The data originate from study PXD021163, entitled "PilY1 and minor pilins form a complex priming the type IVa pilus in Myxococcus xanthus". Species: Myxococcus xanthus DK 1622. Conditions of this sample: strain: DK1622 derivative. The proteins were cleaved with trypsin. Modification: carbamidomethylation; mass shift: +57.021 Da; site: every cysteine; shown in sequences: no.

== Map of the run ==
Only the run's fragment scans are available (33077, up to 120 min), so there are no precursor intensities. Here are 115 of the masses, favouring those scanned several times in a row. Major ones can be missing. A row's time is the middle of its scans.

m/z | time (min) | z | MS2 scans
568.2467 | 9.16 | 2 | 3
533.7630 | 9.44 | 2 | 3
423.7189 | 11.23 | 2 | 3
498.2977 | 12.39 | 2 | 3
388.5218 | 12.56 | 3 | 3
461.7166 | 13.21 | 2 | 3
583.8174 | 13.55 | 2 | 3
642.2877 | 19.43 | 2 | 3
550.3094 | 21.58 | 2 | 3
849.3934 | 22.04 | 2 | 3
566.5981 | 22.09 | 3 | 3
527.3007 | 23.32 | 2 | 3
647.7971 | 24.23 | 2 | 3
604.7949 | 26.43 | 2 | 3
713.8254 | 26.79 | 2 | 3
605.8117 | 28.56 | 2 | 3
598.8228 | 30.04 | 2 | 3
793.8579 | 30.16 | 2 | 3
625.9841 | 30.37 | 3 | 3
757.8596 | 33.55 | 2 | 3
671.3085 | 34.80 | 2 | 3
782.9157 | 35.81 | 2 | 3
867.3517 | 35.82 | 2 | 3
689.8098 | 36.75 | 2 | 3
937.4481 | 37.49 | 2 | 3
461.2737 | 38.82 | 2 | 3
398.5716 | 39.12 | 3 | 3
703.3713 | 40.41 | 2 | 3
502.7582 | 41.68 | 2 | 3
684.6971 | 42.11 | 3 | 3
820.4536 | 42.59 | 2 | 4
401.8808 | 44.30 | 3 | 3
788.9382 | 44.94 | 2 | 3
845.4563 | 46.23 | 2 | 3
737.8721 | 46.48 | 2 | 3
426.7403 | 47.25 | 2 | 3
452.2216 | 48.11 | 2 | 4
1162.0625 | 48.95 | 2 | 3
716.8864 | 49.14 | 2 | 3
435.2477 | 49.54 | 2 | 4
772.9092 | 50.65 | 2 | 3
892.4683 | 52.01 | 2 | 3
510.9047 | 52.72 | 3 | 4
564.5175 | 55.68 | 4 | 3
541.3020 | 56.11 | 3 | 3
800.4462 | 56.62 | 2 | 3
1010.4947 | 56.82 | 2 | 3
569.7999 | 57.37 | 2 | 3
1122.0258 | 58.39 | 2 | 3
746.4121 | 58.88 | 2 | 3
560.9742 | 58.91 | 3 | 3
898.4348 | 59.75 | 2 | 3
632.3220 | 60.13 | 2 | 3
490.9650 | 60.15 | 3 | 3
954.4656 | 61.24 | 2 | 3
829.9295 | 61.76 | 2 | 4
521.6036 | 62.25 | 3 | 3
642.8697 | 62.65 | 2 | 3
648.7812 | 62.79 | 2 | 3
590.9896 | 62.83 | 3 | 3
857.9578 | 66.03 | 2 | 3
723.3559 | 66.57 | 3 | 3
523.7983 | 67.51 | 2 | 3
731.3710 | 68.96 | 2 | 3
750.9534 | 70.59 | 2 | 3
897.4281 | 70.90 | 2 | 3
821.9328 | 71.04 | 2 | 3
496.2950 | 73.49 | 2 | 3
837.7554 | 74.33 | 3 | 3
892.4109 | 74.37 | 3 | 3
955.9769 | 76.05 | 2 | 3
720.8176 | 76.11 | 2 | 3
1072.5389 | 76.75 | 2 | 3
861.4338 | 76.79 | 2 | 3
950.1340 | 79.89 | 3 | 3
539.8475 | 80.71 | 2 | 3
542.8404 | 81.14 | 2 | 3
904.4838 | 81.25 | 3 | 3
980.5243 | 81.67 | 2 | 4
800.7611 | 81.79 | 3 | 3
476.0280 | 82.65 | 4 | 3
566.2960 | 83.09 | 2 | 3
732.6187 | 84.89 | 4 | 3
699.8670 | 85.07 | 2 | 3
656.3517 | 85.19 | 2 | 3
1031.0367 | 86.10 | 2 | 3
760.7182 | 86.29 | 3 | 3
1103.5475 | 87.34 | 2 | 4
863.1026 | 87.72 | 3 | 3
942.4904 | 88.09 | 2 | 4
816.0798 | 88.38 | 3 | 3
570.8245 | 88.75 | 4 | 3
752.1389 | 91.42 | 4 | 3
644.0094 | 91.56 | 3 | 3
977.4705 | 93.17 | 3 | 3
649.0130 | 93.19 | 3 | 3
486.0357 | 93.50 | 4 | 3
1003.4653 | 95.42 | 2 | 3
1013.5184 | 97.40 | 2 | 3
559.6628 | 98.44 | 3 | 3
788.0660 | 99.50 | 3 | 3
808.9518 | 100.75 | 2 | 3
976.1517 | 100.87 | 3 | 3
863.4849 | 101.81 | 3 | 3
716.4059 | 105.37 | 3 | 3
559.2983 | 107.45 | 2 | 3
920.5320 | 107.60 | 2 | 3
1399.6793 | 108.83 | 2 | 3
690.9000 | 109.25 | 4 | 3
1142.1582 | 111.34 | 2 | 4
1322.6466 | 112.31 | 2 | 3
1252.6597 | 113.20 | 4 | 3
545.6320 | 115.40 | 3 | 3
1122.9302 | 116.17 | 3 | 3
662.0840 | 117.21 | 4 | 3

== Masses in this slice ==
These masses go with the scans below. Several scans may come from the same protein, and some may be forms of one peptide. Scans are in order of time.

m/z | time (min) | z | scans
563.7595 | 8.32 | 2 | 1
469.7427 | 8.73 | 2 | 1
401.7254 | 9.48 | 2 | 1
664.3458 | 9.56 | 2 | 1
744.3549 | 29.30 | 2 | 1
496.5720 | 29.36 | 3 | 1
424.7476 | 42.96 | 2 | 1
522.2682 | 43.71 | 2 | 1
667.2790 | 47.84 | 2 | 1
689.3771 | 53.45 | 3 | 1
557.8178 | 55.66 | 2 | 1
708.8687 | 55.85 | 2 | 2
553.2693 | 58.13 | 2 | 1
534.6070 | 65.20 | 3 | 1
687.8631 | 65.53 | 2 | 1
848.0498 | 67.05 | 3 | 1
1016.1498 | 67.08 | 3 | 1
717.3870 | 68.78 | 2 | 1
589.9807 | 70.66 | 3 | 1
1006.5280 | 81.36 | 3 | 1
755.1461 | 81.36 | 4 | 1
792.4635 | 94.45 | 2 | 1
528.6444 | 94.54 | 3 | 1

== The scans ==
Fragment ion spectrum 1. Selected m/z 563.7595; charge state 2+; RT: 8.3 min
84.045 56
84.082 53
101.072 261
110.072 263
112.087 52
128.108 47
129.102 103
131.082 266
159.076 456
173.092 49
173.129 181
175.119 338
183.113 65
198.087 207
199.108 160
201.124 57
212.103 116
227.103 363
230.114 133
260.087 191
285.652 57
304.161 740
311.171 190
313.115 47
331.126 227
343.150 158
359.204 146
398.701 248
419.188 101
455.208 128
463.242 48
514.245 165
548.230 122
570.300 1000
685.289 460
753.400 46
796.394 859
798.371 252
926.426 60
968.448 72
Assigned peaks:
84.045: imm. E-H2O
112.087: imm. R-NH3
131.082: a2
159.076: b2
175.119: y1
198.087: b3-H2O
199.108: PE-CO internal
212.103: PN internal
227.103: PE internal
260.087: SGD internal
285.652: y5++
313.115: b4-H2O
331.126: b4
359.204: y3
398.701: y7++
570.300: y5
796.394: y7
968.448: y9
Proposed peptide: ASGDPEPNPSR (secure, 99%)
Source protein: Serine/threonine-protein kinase pkn6 (pkn6, P54738)
Probable second peptide in the scan: VTQLHEDER, 2+, precursor 563.78. Ions: b2 201.124, y2 304.161, y3 419.188, y4 548.230, y5 685.289, y6 798.371

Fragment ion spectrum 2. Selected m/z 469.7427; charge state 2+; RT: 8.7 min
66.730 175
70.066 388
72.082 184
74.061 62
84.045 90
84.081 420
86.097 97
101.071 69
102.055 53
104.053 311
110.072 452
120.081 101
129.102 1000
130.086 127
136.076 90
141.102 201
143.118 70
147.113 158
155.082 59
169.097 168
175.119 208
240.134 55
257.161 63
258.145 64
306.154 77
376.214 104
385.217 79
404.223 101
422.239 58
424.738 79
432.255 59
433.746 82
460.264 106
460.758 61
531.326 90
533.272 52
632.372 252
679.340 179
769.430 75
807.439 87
Assigned peaks:
84.045: imm. E-H2O
84.081: imm. K-NH3
101.071: imm. Q
102.055: imm. E
104.053: imm. M
120.081: imm. F
129.102: y1-H2O
130.086: y1-NH3
147.113: y1
257.161: y2-H2O
258.145: y2-NH3
404.223: y6++
422.239: y3
533.272: y4-NH3
679.340: y5
807.439: y6
Proposed peptide: MKEQFQK (secure, 99%)
Source protein: Uncharacterized protein (MXAN_6757, Q1CXJ9)

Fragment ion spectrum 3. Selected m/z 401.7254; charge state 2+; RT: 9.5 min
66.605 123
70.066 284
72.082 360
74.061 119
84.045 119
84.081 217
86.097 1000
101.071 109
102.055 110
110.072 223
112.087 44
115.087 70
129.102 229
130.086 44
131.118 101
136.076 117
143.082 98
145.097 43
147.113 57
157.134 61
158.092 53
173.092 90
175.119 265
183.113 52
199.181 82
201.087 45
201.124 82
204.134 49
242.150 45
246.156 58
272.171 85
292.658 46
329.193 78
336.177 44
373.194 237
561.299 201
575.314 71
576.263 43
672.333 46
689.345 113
Assigned peaks:
72.082: imm. V
84.045: imm. E-H2O
86.097: imm. L/I
101.071: imm. Q
102.055: imm. E
112.087: imm. R-NH3
158.092: y1-NH3
175.119: y1
242.150: b2
246.156: y2
336.177: y6-H2O++
561.299: y5
672.333: y6-NH3
Proposed peptide: LQSEVAR (favoured, 70%) / other (outside chance, 30%)
Source protein: HAD-superfamily hydrolase, subfamily IIB (MXAN_3281, Q1D793), if the peptide is right

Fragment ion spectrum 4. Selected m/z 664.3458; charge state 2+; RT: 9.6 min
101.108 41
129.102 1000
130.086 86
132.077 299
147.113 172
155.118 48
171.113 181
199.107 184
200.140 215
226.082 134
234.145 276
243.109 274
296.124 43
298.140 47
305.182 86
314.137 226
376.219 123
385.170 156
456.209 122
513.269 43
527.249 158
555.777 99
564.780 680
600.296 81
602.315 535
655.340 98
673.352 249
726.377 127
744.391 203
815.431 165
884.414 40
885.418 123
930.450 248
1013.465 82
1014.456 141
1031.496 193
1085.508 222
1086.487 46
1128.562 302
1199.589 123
Assigned peaks:
101.108: a1
129.102: y1-H2O
130.086: y1-NH3
147.113: y1
171.113: PT-CO internal
199.107: PT internal
200.140: b2
234.145: y2
296.124: PTD-H2O internal
298.140: APE internal
305.182: y3
314.137: PTD internal
376.219: y4
385.170: APTD internal
456.209: PTDAA internal
513.269: b5
527.249: PTDAAA internal
555.777: y12-H2O++
564.780: y12++
600.296: y13++
602.315: y6
655.340: b7
673.352: y7
726.377: b8
744.391: y8
815.431: y9
930.450: y10
1031.496: y11
1128.562: y12
1199.589: y13
Proposed peptide: KAPTDAAAPEAASK (secure, 99%)
Source protein: Lipoprotein (MXAN_4814, Q1D2Z8)

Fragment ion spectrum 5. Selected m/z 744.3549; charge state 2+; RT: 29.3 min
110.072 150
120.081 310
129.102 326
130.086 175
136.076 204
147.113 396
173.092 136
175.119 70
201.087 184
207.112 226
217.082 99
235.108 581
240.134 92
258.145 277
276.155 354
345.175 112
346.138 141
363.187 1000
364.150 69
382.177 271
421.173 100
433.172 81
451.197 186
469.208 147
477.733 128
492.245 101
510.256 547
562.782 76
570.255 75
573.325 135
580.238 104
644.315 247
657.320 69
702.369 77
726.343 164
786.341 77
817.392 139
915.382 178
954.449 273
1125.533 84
Assigned peaks:
110.072: imm. H
129.102: y1-H2O
130.086: y1-NH3
136.076: imm. Y
147.113: y1
173.092: a2
201.087: b2
217.082: SE internal
258.145: y2-H2O
276.155: y2
345.175: y3-H2O
346.138: b3-H2O
363.187: y3
364.150: b3
421.173: b4
477.733: y8++
562.782: y10++
573.325: y5
644.315: y11++
702.369: y6
786.341: b7
817.392: y7
915.382: b8
954.449: y8
Proposed peptide: AEYGLHDEPISEK (secure, 99%)
Source protein: Phosphoribosylaminoimidazole-succinocarboxamide synthase (purC, Q1DAL4)

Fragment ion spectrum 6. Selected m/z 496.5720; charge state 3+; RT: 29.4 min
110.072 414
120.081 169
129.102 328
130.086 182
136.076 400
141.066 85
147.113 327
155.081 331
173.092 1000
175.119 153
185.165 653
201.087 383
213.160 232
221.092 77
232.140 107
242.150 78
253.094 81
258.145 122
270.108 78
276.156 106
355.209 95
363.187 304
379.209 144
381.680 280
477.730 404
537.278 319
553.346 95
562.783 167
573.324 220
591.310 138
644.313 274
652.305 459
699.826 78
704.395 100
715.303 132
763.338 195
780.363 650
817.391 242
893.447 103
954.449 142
The same neutral mass as scan 5, in a different charge state and at about the same time. The peaks in common include scan 5's y2, y3, y5, y7, y8, y8++, y10++ and y11++.
Assigned peaks:
110.072: imm. H
129.102: y1-H2O
130.086: y1-NH3
136.076: imm. Y
147.113: y1
173.092: a2
201.087: b2
221.092: YG internal
253.094: HD internal
258.145: y2-H2O
276.156: y2
363.187: y3
477.730: y8++
562.783: y10++
573.324: y5
644.313: y11++
699.826: y12-H2O++
817.391: y7
954.449: y8
Proposed peptide: AEYGLHDEPISEK (secure, 99%)
Source protein: Phosphoribosylaminoimidazole-succinocarboxamide synthase (purC, Q1DAL4)
Probable second peptide in the scan: VLQDSAFGR, 2+, precursor 496.76. Ions: y1 175.119, b2 213.160, y2 232.140, y3 379.209, y5 537.278, y6 652.305, y7 780.363, y8 893.447

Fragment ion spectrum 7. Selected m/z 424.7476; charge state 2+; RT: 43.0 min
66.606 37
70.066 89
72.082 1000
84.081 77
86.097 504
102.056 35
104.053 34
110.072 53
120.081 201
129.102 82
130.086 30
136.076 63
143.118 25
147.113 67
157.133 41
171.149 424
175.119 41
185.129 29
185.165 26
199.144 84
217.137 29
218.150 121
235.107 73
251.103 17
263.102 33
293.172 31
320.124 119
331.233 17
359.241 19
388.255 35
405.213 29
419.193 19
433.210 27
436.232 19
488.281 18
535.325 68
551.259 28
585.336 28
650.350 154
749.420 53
Assigned peaks:
72.082: imm. V
84.081: imm. K-NH3
86.097: imm. L/I
120.081: imm. F
129.102: y1-H2O
130.086: y1-NH3
147.113: y1
157.133: IA-CO internal
171.149: a2
185.129: IA internal
199.144: b2
218.150: y2
235.107: DF-CO internal
263.102: DF internal
320.124: DFG internal
331.233: y3
388.255: y4
419.193: VDFG internal
433.210: DFGI internal
535.325: y5
650.350: y6
749.420: y7
Proposed peptide: VVDFGIAK (secure, 99%)
Source protein: Serine/threonine-protein kinase pkn6 (pkn6, P54738)

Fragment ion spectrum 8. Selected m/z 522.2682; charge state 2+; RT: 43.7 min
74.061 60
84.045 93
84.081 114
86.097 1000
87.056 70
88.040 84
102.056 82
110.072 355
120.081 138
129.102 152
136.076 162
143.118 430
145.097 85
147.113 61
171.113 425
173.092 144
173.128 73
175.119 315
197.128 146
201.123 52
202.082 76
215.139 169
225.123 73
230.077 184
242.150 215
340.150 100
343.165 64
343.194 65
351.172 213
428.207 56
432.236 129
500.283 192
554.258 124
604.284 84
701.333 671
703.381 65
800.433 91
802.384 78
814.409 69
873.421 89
Assigned peaks:
74.061: imm. T
86.097: imm. L/I
88.040: imm. D
143.118: a2
145.097: AT-CO internal
171.113: b2
173.092: AT internal
175.119: y1
242.150: b3
343.194: b4
351.172: y6++
428.207: y8-H2O++
432.236: y3
604.284: y5
701.333: y6
802.384: y7
873.421: y8
Proposed peptide: GLATPGDWAR (secure, 99%)
Source protein: Phosphoribosylaminoimidazole-succinocarboxamide synthase (purC, Q1DAL4)

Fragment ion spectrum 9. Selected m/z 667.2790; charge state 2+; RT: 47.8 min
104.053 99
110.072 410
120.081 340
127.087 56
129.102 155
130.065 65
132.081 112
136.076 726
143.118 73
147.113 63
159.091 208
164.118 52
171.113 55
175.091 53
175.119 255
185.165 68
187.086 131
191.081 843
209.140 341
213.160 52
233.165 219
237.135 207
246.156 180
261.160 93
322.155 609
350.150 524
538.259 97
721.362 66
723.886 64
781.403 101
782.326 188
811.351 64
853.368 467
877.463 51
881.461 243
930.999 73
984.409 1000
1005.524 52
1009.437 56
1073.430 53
Assigned peaks:
104.053: imm. M
136.076: imm. Y
159.091: imm. W
175.119: y1
246.156: y2
322.155: a2
350.150: b2
538.259: y4
782.326: y6
853.368: y7
984.409: y8
Proposed peptide: YWMADEYEAR (secure, 99%)
Source protein: Phosphoribosylaminoimidazole-succinocarboxamide synthase (purC, Q1DAL4)

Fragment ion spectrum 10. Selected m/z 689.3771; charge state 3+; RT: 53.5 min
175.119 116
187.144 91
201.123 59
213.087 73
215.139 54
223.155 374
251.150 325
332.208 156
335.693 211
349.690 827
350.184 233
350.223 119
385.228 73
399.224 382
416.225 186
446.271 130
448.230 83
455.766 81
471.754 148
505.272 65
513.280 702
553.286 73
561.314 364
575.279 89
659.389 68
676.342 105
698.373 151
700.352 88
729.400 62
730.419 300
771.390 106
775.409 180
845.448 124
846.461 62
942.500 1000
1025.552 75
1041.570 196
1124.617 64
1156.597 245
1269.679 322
Assigned peaks:
175.119: y1
201.123: VT internal
213.087: PD internal
223.155: a2
251.150: b2
332.208: b3-H2O
349.690: b6++
350.223: b3
399.224: b7++
446.271: y4
448.230: VPNH internal
455.766: b8++
471.754: y9++
513.280: b9++
561.314: b5
659.389: y6
676.342: PNHVLD internal
698.373: b6
730.419: y7
845.448: y8
942.500: y9
1025.552: b9
1041.570: y10
1124.617: b10
1156.597: y11
1269.679: y12
Proposed peptide: HIVPNHVLDVPDANVTVAR (secure, 99%)
Source protein: Phosphoribosylaminoimidazole-succinocarboxamide synthase (purC, Q1DAL4)

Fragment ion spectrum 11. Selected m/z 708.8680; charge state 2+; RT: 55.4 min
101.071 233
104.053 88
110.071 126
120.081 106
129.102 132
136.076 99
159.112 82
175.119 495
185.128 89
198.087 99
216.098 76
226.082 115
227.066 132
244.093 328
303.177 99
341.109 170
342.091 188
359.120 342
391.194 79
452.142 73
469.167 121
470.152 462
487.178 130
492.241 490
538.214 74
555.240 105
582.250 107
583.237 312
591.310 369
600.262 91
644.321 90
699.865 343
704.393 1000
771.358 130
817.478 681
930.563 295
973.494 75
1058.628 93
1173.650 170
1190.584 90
Assigned peaks:
101.071: a1
175.119: y1
216.098: a2
226.082: b2-H2O
227.066: b2-NH3
244.093: b2
341.109: b3-H2O
342.091: b3-NH3
359.120: b3
391.194: y3
469.167: b4-H2O
470.152: b4-NH3
487.178: b4
492.241: y4
582.250: b5-H2O
583.237: b5-NH3
591.310: y5
600.262: b5
699.865: p-H2O++
704.393: y6
817.478: y7
930.563: y8
1058.628: y9
1173.650: y10
Proposed peptide: QDDQLILVTTDR (secure, 99%)
Source protein: Phosphoribosylaminoimidazole-succinocarboxamide synthase (purC, Q1DAL4)

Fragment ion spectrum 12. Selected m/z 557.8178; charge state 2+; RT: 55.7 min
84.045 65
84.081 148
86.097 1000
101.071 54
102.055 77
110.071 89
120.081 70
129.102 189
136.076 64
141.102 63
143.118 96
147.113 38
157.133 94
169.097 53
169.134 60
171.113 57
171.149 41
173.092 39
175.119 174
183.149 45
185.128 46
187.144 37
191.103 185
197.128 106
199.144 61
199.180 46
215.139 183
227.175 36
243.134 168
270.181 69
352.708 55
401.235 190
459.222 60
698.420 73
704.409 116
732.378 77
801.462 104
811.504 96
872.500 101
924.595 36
Assigned peaks:
84.045: imm. E-H2O
86.097: imm. L/I
102.055: imm. E
120.081: imm. F
141.102: AP-CO internal
169.097: AP internal
175.119: y1
215.139: a2
243.134: b2
352.708: y6++
401.235: y7++
704.409: y6
801.462: y7
872.500: y8
Proposed peptide: IEAPPAFITR (probable, 90%)
Source protein: HAD-superfamily hydrolase, subfamily IIB (MXAN_3281, Q1D793)

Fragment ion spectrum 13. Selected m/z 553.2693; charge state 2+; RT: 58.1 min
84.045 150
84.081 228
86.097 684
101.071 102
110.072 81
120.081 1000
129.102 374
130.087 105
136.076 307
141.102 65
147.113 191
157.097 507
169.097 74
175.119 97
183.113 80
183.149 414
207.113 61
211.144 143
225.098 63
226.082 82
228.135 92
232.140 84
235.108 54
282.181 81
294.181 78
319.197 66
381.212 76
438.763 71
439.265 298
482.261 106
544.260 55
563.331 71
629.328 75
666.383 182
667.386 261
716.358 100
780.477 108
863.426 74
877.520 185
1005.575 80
Assigned peaks:
84.045: imm. Q-NH3
84.081: imm. K-NH3
101.071: a1
120.081: imm. F
129.102: y1-H2O
130.087: y1-NH3
147.113: y1
225.098: b2-H2O
226.082: b2-NH3
294.181: y2
381.212: y3
482.261: y4
544.260: p-H2O++
629.328: y5
716.358: y6
863.426: y7
Proposed peptide: QNFSFTSFK (secure, 99%)
Source protein: Uncharacterized protein (MXAN_6757, Q1CXJ9)

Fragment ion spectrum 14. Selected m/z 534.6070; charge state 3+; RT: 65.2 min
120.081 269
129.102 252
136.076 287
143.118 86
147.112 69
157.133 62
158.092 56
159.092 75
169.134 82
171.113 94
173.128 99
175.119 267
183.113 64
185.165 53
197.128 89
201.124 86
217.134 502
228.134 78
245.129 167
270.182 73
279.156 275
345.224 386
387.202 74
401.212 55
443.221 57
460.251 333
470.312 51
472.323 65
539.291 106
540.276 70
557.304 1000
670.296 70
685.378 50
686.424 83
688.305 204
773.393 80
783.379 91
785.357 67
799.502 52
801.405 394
Assigned peaks:
120.081: imm. F
136.076: imm. Y
143.118: GL-CO internal
158.092: y1-NH3
171.113: GL internal
175.119: y1
217.134: PF-CO internal
245.129: PF internal
279.156: y5++
345.224: y3
401.212: y7++
443.221: y4-NH3
460.251: y4
539.291: y5-H2O
540.276: y5-NH3
557.304: y5
670.296: b7-H2O
688.305: b7
783.379: b8-H2O
801.405: p++
Proposed peptide: GAHTTYGLPFPDGLR (uncertain, 55%) / GTHTAYGLPFPDGLR (outside chance, 35%)
The evidence is split between these peptides.

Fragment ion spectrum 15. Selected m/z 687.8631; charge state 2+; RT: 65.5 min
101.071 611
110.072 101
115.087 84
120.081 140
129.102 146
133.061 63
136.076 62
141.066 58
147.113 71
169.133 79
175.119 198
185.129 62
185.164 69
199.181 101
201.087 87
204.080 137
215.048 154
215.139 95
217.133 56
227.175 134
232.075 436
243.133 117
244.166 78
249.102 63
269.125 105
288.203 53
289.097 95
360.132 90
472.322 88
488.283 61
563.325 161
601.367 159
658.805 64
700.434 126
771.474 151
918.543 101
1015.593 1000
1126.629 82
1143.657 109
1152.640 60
Assigned peaks:
101.071: imm. Q
120.081: imm. F
175.119: y1
204.080: a2
232.075: b2
289.097: CQ internal
360.132: b3
472.322: y4
563.325: y10-H2O++
601.367: y5
700.434: y6
771.474: y7
918.543: y8
1015.593: y9
1126.629: y10-NH3
1143.657: y10
Proposed peptide: ACQPFAVEVVVR (secure, 99%)
Source protein: Phosphoribosylaminoimidazole-succinocarboxamide synthase (purC, Q1DAL4)

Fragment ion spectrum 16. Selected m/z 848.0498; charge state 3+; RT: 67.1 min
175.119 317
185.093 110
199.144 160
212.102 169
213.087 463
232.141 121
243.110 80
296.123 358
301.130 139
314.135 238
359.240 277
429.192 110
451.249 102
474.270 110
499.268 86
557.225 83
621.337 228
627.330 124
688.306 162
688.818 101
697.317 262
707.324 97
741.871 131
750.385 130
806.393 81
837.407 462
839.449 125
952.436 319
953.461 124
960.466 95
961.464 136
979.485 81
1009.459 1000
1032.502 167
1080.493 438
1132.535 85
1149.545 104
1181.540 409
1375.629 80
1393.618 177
Assigned peaks:
175.119: y1
185.093: PD-CO internal
199.144: b2
212.102: NP internal
213.087: PD internal
243.110: NQ internal
296.123: PDT-H2O internal
301.130: WN internal
314.135: PDT internal
359.240: y3
474.270: y4
499.268: b4
621.337: y5
627.330: b5
688.306: y13-H2O++
697.317: y13++
750.385: y6
837.407: y7
952.436: y8
960.466: b8-H2O
1009.459: y9
1080.493: y10
1149.545: b10
1181.540: y11
1375.629: y13-H2O
1393.618: y13
Proposed peptide: VVWNQSTYGNPDTAGDSEFDAIR (probable, 90%)
Source protein: Peptidase M10 metallopeptidase domain-containing protein (MXAN_2677, Q1D8X9)

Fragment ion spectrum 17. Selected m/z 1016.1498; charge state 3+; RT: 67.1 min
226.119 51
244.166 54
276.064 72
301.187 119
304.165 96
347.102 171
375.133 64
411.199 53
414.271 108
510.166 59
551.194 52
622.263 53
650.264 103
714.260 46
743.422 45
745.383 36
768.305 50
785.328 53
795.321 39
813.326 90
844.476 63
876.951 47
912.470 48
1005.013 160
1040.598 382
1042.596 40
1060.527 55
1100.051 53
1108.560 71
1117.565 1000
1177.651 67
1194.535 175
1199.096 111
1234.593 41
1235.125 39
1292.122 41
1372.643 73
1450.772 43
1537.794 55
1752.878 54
Assigned peaks:
226.119: PQ internal
244.166: y2
276.064: CD internal
301.187: y3
304.165: b3
347.102: CDA internal
375.133: VCD internal
411.199: PQGQ internal
414.271: y4
510.166: CDAY internal
622.263: a6
650.264: b6
785.328: a7
813.326: b7
844.476: y8
876.951: y16++
912.470: y17++
1005.013: y19++
1040.598: y10
1060.527: y20-NH3++
1108.560: y21-H2O++
1117.565: y21++
1177.651: y11
1199.096: y22++
1292.122: y24++
1450.772: y13
1537.794: y14
Proposed peptide: GFVCDAYPQGQASQSCLHPVTSIELGPK (secure, 99%)
Source protein: Peptidase M10 metallopeptidase domain-containing protein (MXAN_2677, Q1D8X9)

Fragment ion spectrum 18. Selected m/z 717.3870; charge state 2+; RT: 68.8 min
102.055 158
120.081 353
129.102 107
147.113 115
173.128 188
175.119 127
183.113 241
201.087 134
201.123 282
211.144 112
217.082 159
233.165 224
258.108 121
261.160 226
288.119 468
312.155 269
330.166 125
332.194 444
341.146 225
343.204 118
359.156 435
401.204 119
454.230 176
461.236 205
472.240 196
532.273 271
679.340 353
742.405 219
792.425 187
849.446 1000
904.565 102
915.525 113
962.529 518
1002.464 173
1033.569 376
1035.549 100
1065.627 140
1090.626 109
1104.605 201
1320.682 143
Assigned peaks:
102.055: imm. E
120.081: imm. F
129.102: y1-H2O
147.113: y1
173.128: a2
183.113: b2-H2O
201.087: EA internal
201.123: b2
217.082: SE internal
233.165: LF-CO internal
258.108: AEG internal
261.160: LF internal
288.119: SEA internal
312.155: b3-H2O
330.166: b3
332.194: y3
359.156: SEAA internal
401.204: b4
454.230: b5-H2O
461.236: y4
472.240: b5
532.273: y5
679.340: y6
792.425: y7
849.446: y8
962.529: y9
1033.569: y10
1104.605: y11
1320.682: y13
Proposed peptide: ISEAALGLFAEGQK (secure, 99%)
Source protein: Phosphoribosylaminoimidazole-succinocarboxamide synthase (purC, Q1DAL4)

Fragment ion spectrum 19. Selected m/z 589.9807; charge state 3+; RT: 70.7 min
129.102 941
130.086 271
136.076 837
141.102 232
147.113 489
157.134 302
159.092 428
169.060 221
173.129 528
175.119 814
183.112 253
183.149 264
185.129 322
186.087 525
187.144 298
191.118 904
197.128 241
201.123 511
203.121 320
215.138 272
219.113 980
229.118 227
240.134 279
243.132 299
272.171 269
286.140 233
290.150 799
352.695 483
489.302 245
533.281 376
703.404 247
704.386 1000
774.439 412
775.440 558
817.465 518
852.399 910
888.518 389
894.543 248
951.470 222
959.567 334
Assigned peaks:
175.119: y1
272.171: y2
352.695: b6++
533.281: y4
704.386: b6
817.465: b7
852.399: y7
951.470: y8
Proposed peptide: RHPALELVGFDFNPR (probable, 90%)
Source protein: DUF3419 family protein (MXAN_5959, Q1CZS7)

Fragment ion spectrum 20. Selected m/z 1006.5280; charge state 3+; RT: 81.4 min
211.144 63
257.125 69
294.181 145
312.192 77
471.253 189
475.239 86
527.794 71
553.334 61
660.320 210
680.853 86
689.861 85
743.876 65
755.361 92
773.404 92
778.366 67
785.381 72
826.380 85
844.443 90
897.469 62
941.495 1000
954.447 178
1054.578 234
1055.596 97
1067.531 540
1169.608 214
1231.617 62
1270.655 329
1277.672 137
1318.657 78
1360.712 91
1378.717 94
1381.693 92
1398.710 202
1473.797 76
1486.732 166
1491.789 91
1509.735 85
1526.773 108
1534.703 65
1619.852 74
Assigned peaks:
211.144: LP internal
257.125: QQ internal
294.181: PLT-H2O internal
312.192: PLT internal
471.253: y8++
475.239: y3
527.794: y9++
553.334: PLTLQ internal
660.320: y5
680.853: b13-H2O++
689.861: b13++
773.404: y6
826.380: b8
844.443: y7
941.495: y8
954.447: b9
1054.578: y9
1067.531: b10
1169.608: y10
1270.655: y11
1277.672: b12
1360.712: b13-H2O
1378.717: b13
1381.693: y12-NH3
1398.710: y12
1473.797: b14-H2O
1491.789: b14
1509.735: y13-NH3
1526.773: y13
1619.852: b15
Proposed peptide: MNTSALHAQLPLTLQQTDLPALGQHYR (secure, 99%)
Source protein: Phosphoribosylaminoimidazole-succinocarboxamide synthase (purC, Q1DAL4)

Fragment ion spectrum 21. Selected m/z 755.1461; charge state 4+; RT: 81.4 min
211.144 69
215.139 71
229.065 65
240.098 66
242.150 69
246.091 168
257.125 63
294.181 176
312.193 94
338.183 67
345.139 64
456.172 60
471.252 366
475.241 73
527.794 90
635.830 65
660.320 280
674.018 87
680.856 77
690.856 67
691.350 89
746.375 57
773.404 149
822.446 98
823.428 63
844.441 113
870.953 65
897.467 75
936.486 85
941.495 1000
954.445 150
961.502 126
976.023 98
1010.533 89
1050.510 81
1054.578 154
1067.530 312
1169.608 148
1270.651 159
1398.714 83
The same neutral mass as scan 20, in a different charge state and at about the same time. Shared peaks include that scan's y7, y8, y8++, y9, y9++, y10, y11 and y12.
Assigned peaks:
211.144: LP internal
215.139: LT internal
229.065: b2-NH3
242.150: QL internal
246.091: b2
257.125: QQ internal
294.181: PLT-H2O internal
312.193: PLT internal
338.183: y2
345.139: QTD internal
471.252: y8++
475.241: y3
527.794: y9++
635.830: y11++
660.320: y5
680.856: b13-H2O++
690.856: y12-H2O++
691.350: y12-NH3++
773.404: y6
844.441: y7
870.953: y15++
941.495: y8
954.445: b9
976.023: y17++
1050.510: b10-NH3
1054.578: y9
1067.530: b10
1169.608: y10
1270.651: y11
1398.714: y12
Proposed peptide: MNTSALHAQLPLTLQQTDLPALGQHYR (secure, 99%)
Source protein: Phosphoribosylaminoimidazole-succinocarboxamide synthase (purC, Q1DAL4)

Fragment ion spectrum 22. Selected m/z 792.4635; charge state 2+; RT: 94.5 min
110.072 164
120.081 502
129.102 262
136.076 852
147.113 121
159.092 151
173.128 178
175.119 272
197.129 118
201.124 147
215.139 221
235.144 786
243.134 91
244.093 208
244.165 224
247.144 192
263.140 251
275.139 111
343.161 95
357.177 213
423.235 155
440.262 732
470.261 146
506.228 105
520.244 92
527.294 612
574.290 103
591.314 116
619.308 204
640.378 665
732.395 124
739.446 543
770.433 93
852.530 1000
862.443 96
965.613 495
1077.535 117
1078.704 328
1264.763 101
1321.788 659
Assigned peaks:
136.076: imm. Y
173.128: LS-CO internal
175.119: y1
201.124: LS internal
215.139: EL-CO internal
235.144: a2
243.134: EL internal
244.093: GGE internal
263.140: b2
343.161: VGGE internal
357.177: GGEL internal
423.235: y4-NH3
440.262: y4
506.228: b5
527.294: y5
591.314: a6
619.308: b6
640.378: y6
732.395: b7
739.446: y7
852.530: y8
965.613: y9
1078.704: y10
1264.763: y12
1321.788: y13
Proposed peptide: YVGGELILVLSPPAR (secure, 99%)
Source protein: Uncharacterized protein (MXAN_6757, Q1CXJ9)

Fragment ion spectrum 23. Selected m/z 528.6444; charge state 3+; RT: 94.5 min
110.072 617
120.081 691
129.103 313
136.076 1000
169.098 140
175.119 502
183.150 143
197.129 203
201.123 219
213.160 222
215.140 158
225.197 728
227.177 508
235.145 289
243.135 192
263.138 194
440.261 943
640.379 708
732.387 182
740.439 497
The same neutral mass as scan 22, in a different charge state and at about the same time. The peaks in common include scan 22's b2, b7, y1, y4 and y6.
Assigned peaks:
136.076: imm. Y
169.098: PA internal
175.119: y1
201.123: LS internal
213.160: LV internal
215.140: EL-CO internal
227.177: LI internal
235.145: a2
243.135: EL internal
263.138: b2
440.261: y4
640.379: y6
732.387: b7
Proposed peptide: YVGGELILVLSPPAR (probable, 90%)
Source protein: Uncharacterized protein (MXAN_6757, Q1CXJ9)

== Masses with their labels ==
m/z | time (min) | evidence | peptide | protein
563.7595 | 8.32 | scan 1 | ASGDPEPNPSR | pkn6
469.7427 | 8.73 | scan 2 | MKEQFQK | Uncharacterized protein (Q1CXJ9)
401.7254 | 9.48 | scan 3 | LQSEVAR (uncertain) | HAD-superfamily hydrolase, subfamily IIB (Q1D793), if the peptide is right
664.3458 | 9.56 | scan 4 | KAPTDAAAPEAASK | Lipoprotein (Q1D2Z8)
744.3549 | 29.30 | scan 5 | AEYGLHDEPISEK | purC
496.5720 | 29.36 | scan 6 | AEYGLHDEPISEK | purC
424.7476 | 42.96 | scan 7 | VVDFGIAK | pkn6
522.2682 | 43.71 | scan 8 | GLATPGDWAR | purC
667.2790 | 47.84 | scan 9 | YWMADEYEAR | purC
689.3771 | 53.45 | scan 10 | HIVPNHVLDVPDANVTVAR | purC
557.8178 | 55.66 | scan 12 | IEAPPAFITR | HAD-superfamily hydrolase, subfamily IIB (Q1D793)
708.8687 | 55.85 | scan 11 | QDDQLILVTTDR | purC
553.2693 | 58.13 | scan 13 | QNFSFTSFK | Uncharacterized protein (Q1CXJ9)
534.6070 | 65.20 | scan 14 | GAHTTYGLPFPDGLR (uncertain) | -
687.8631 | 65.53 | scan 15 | ACQPFAVEVVVR | purC
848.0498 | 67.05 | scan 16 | VVWNQSTYGNPDTAGDSEFDAIR | Peptidase M10 metallopeptidase domain-containing protein (Q1D8X9)
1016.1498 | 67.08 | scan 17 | GFVCDAYPQGQASQSCLHPVTSIELGPK | Peptidase M10 metallopeptidase domain-containing protein (Q1D8X9)
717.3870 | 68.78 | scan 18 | ISEAALGLFAEGQK | purC
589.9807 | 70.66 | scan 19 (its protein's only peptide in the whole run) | RHPALELVGFDFNPR | DUF3419 family protein (Q1CZS7) (rests on one peptide)
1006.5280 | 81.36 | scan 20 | MNTSALHAQLPLTLQQTDLPALGQHYR | purC
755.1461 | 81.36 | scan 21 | MNTSALHAQLPLTLQQTDLPALGQHYR | purC
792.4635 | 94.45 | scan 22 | YVGGELILVLSPPAR | Uncharacterized protein (Q1CXJ9)
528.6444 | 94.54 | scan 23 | YVGGELILVLSPPAR | Uncharacterized protein (Q1CXJ9)

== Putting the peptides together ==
- Scans 1 and 7: 2 peptides of Serine/threonine-protein kinase pkn6 (pkn6, P54738). These scans cover residues 159-166 and 616-626 of its 710 residues.
- Scans 2, 13, 22 and 23: 3 peptides of Uncharacterized protein (MXAN_6757, Q1CXJ9). These scans cover residues 56-71 and 137-151 of its 151 residues.
- Scans 5, 6, 8, 9, 10, 11, 15, 18, 20 and 21: 8 peptides of Phosphoribosylaminoimidazole-succinocarboxamide synthase (purC, Q1DAL4). These scans cover residues 1-27, 36-47, 78-108, 152-164, 170-193 and 230-239 of its 319 residues.
- Scans 16 and 17: 2 peptides of Peptidase M10 metallopeptidase domain-containing protein (MXAN_2677, Q1D8X9). These scans cover residues 41-63 and 234-261 of its 295 residues.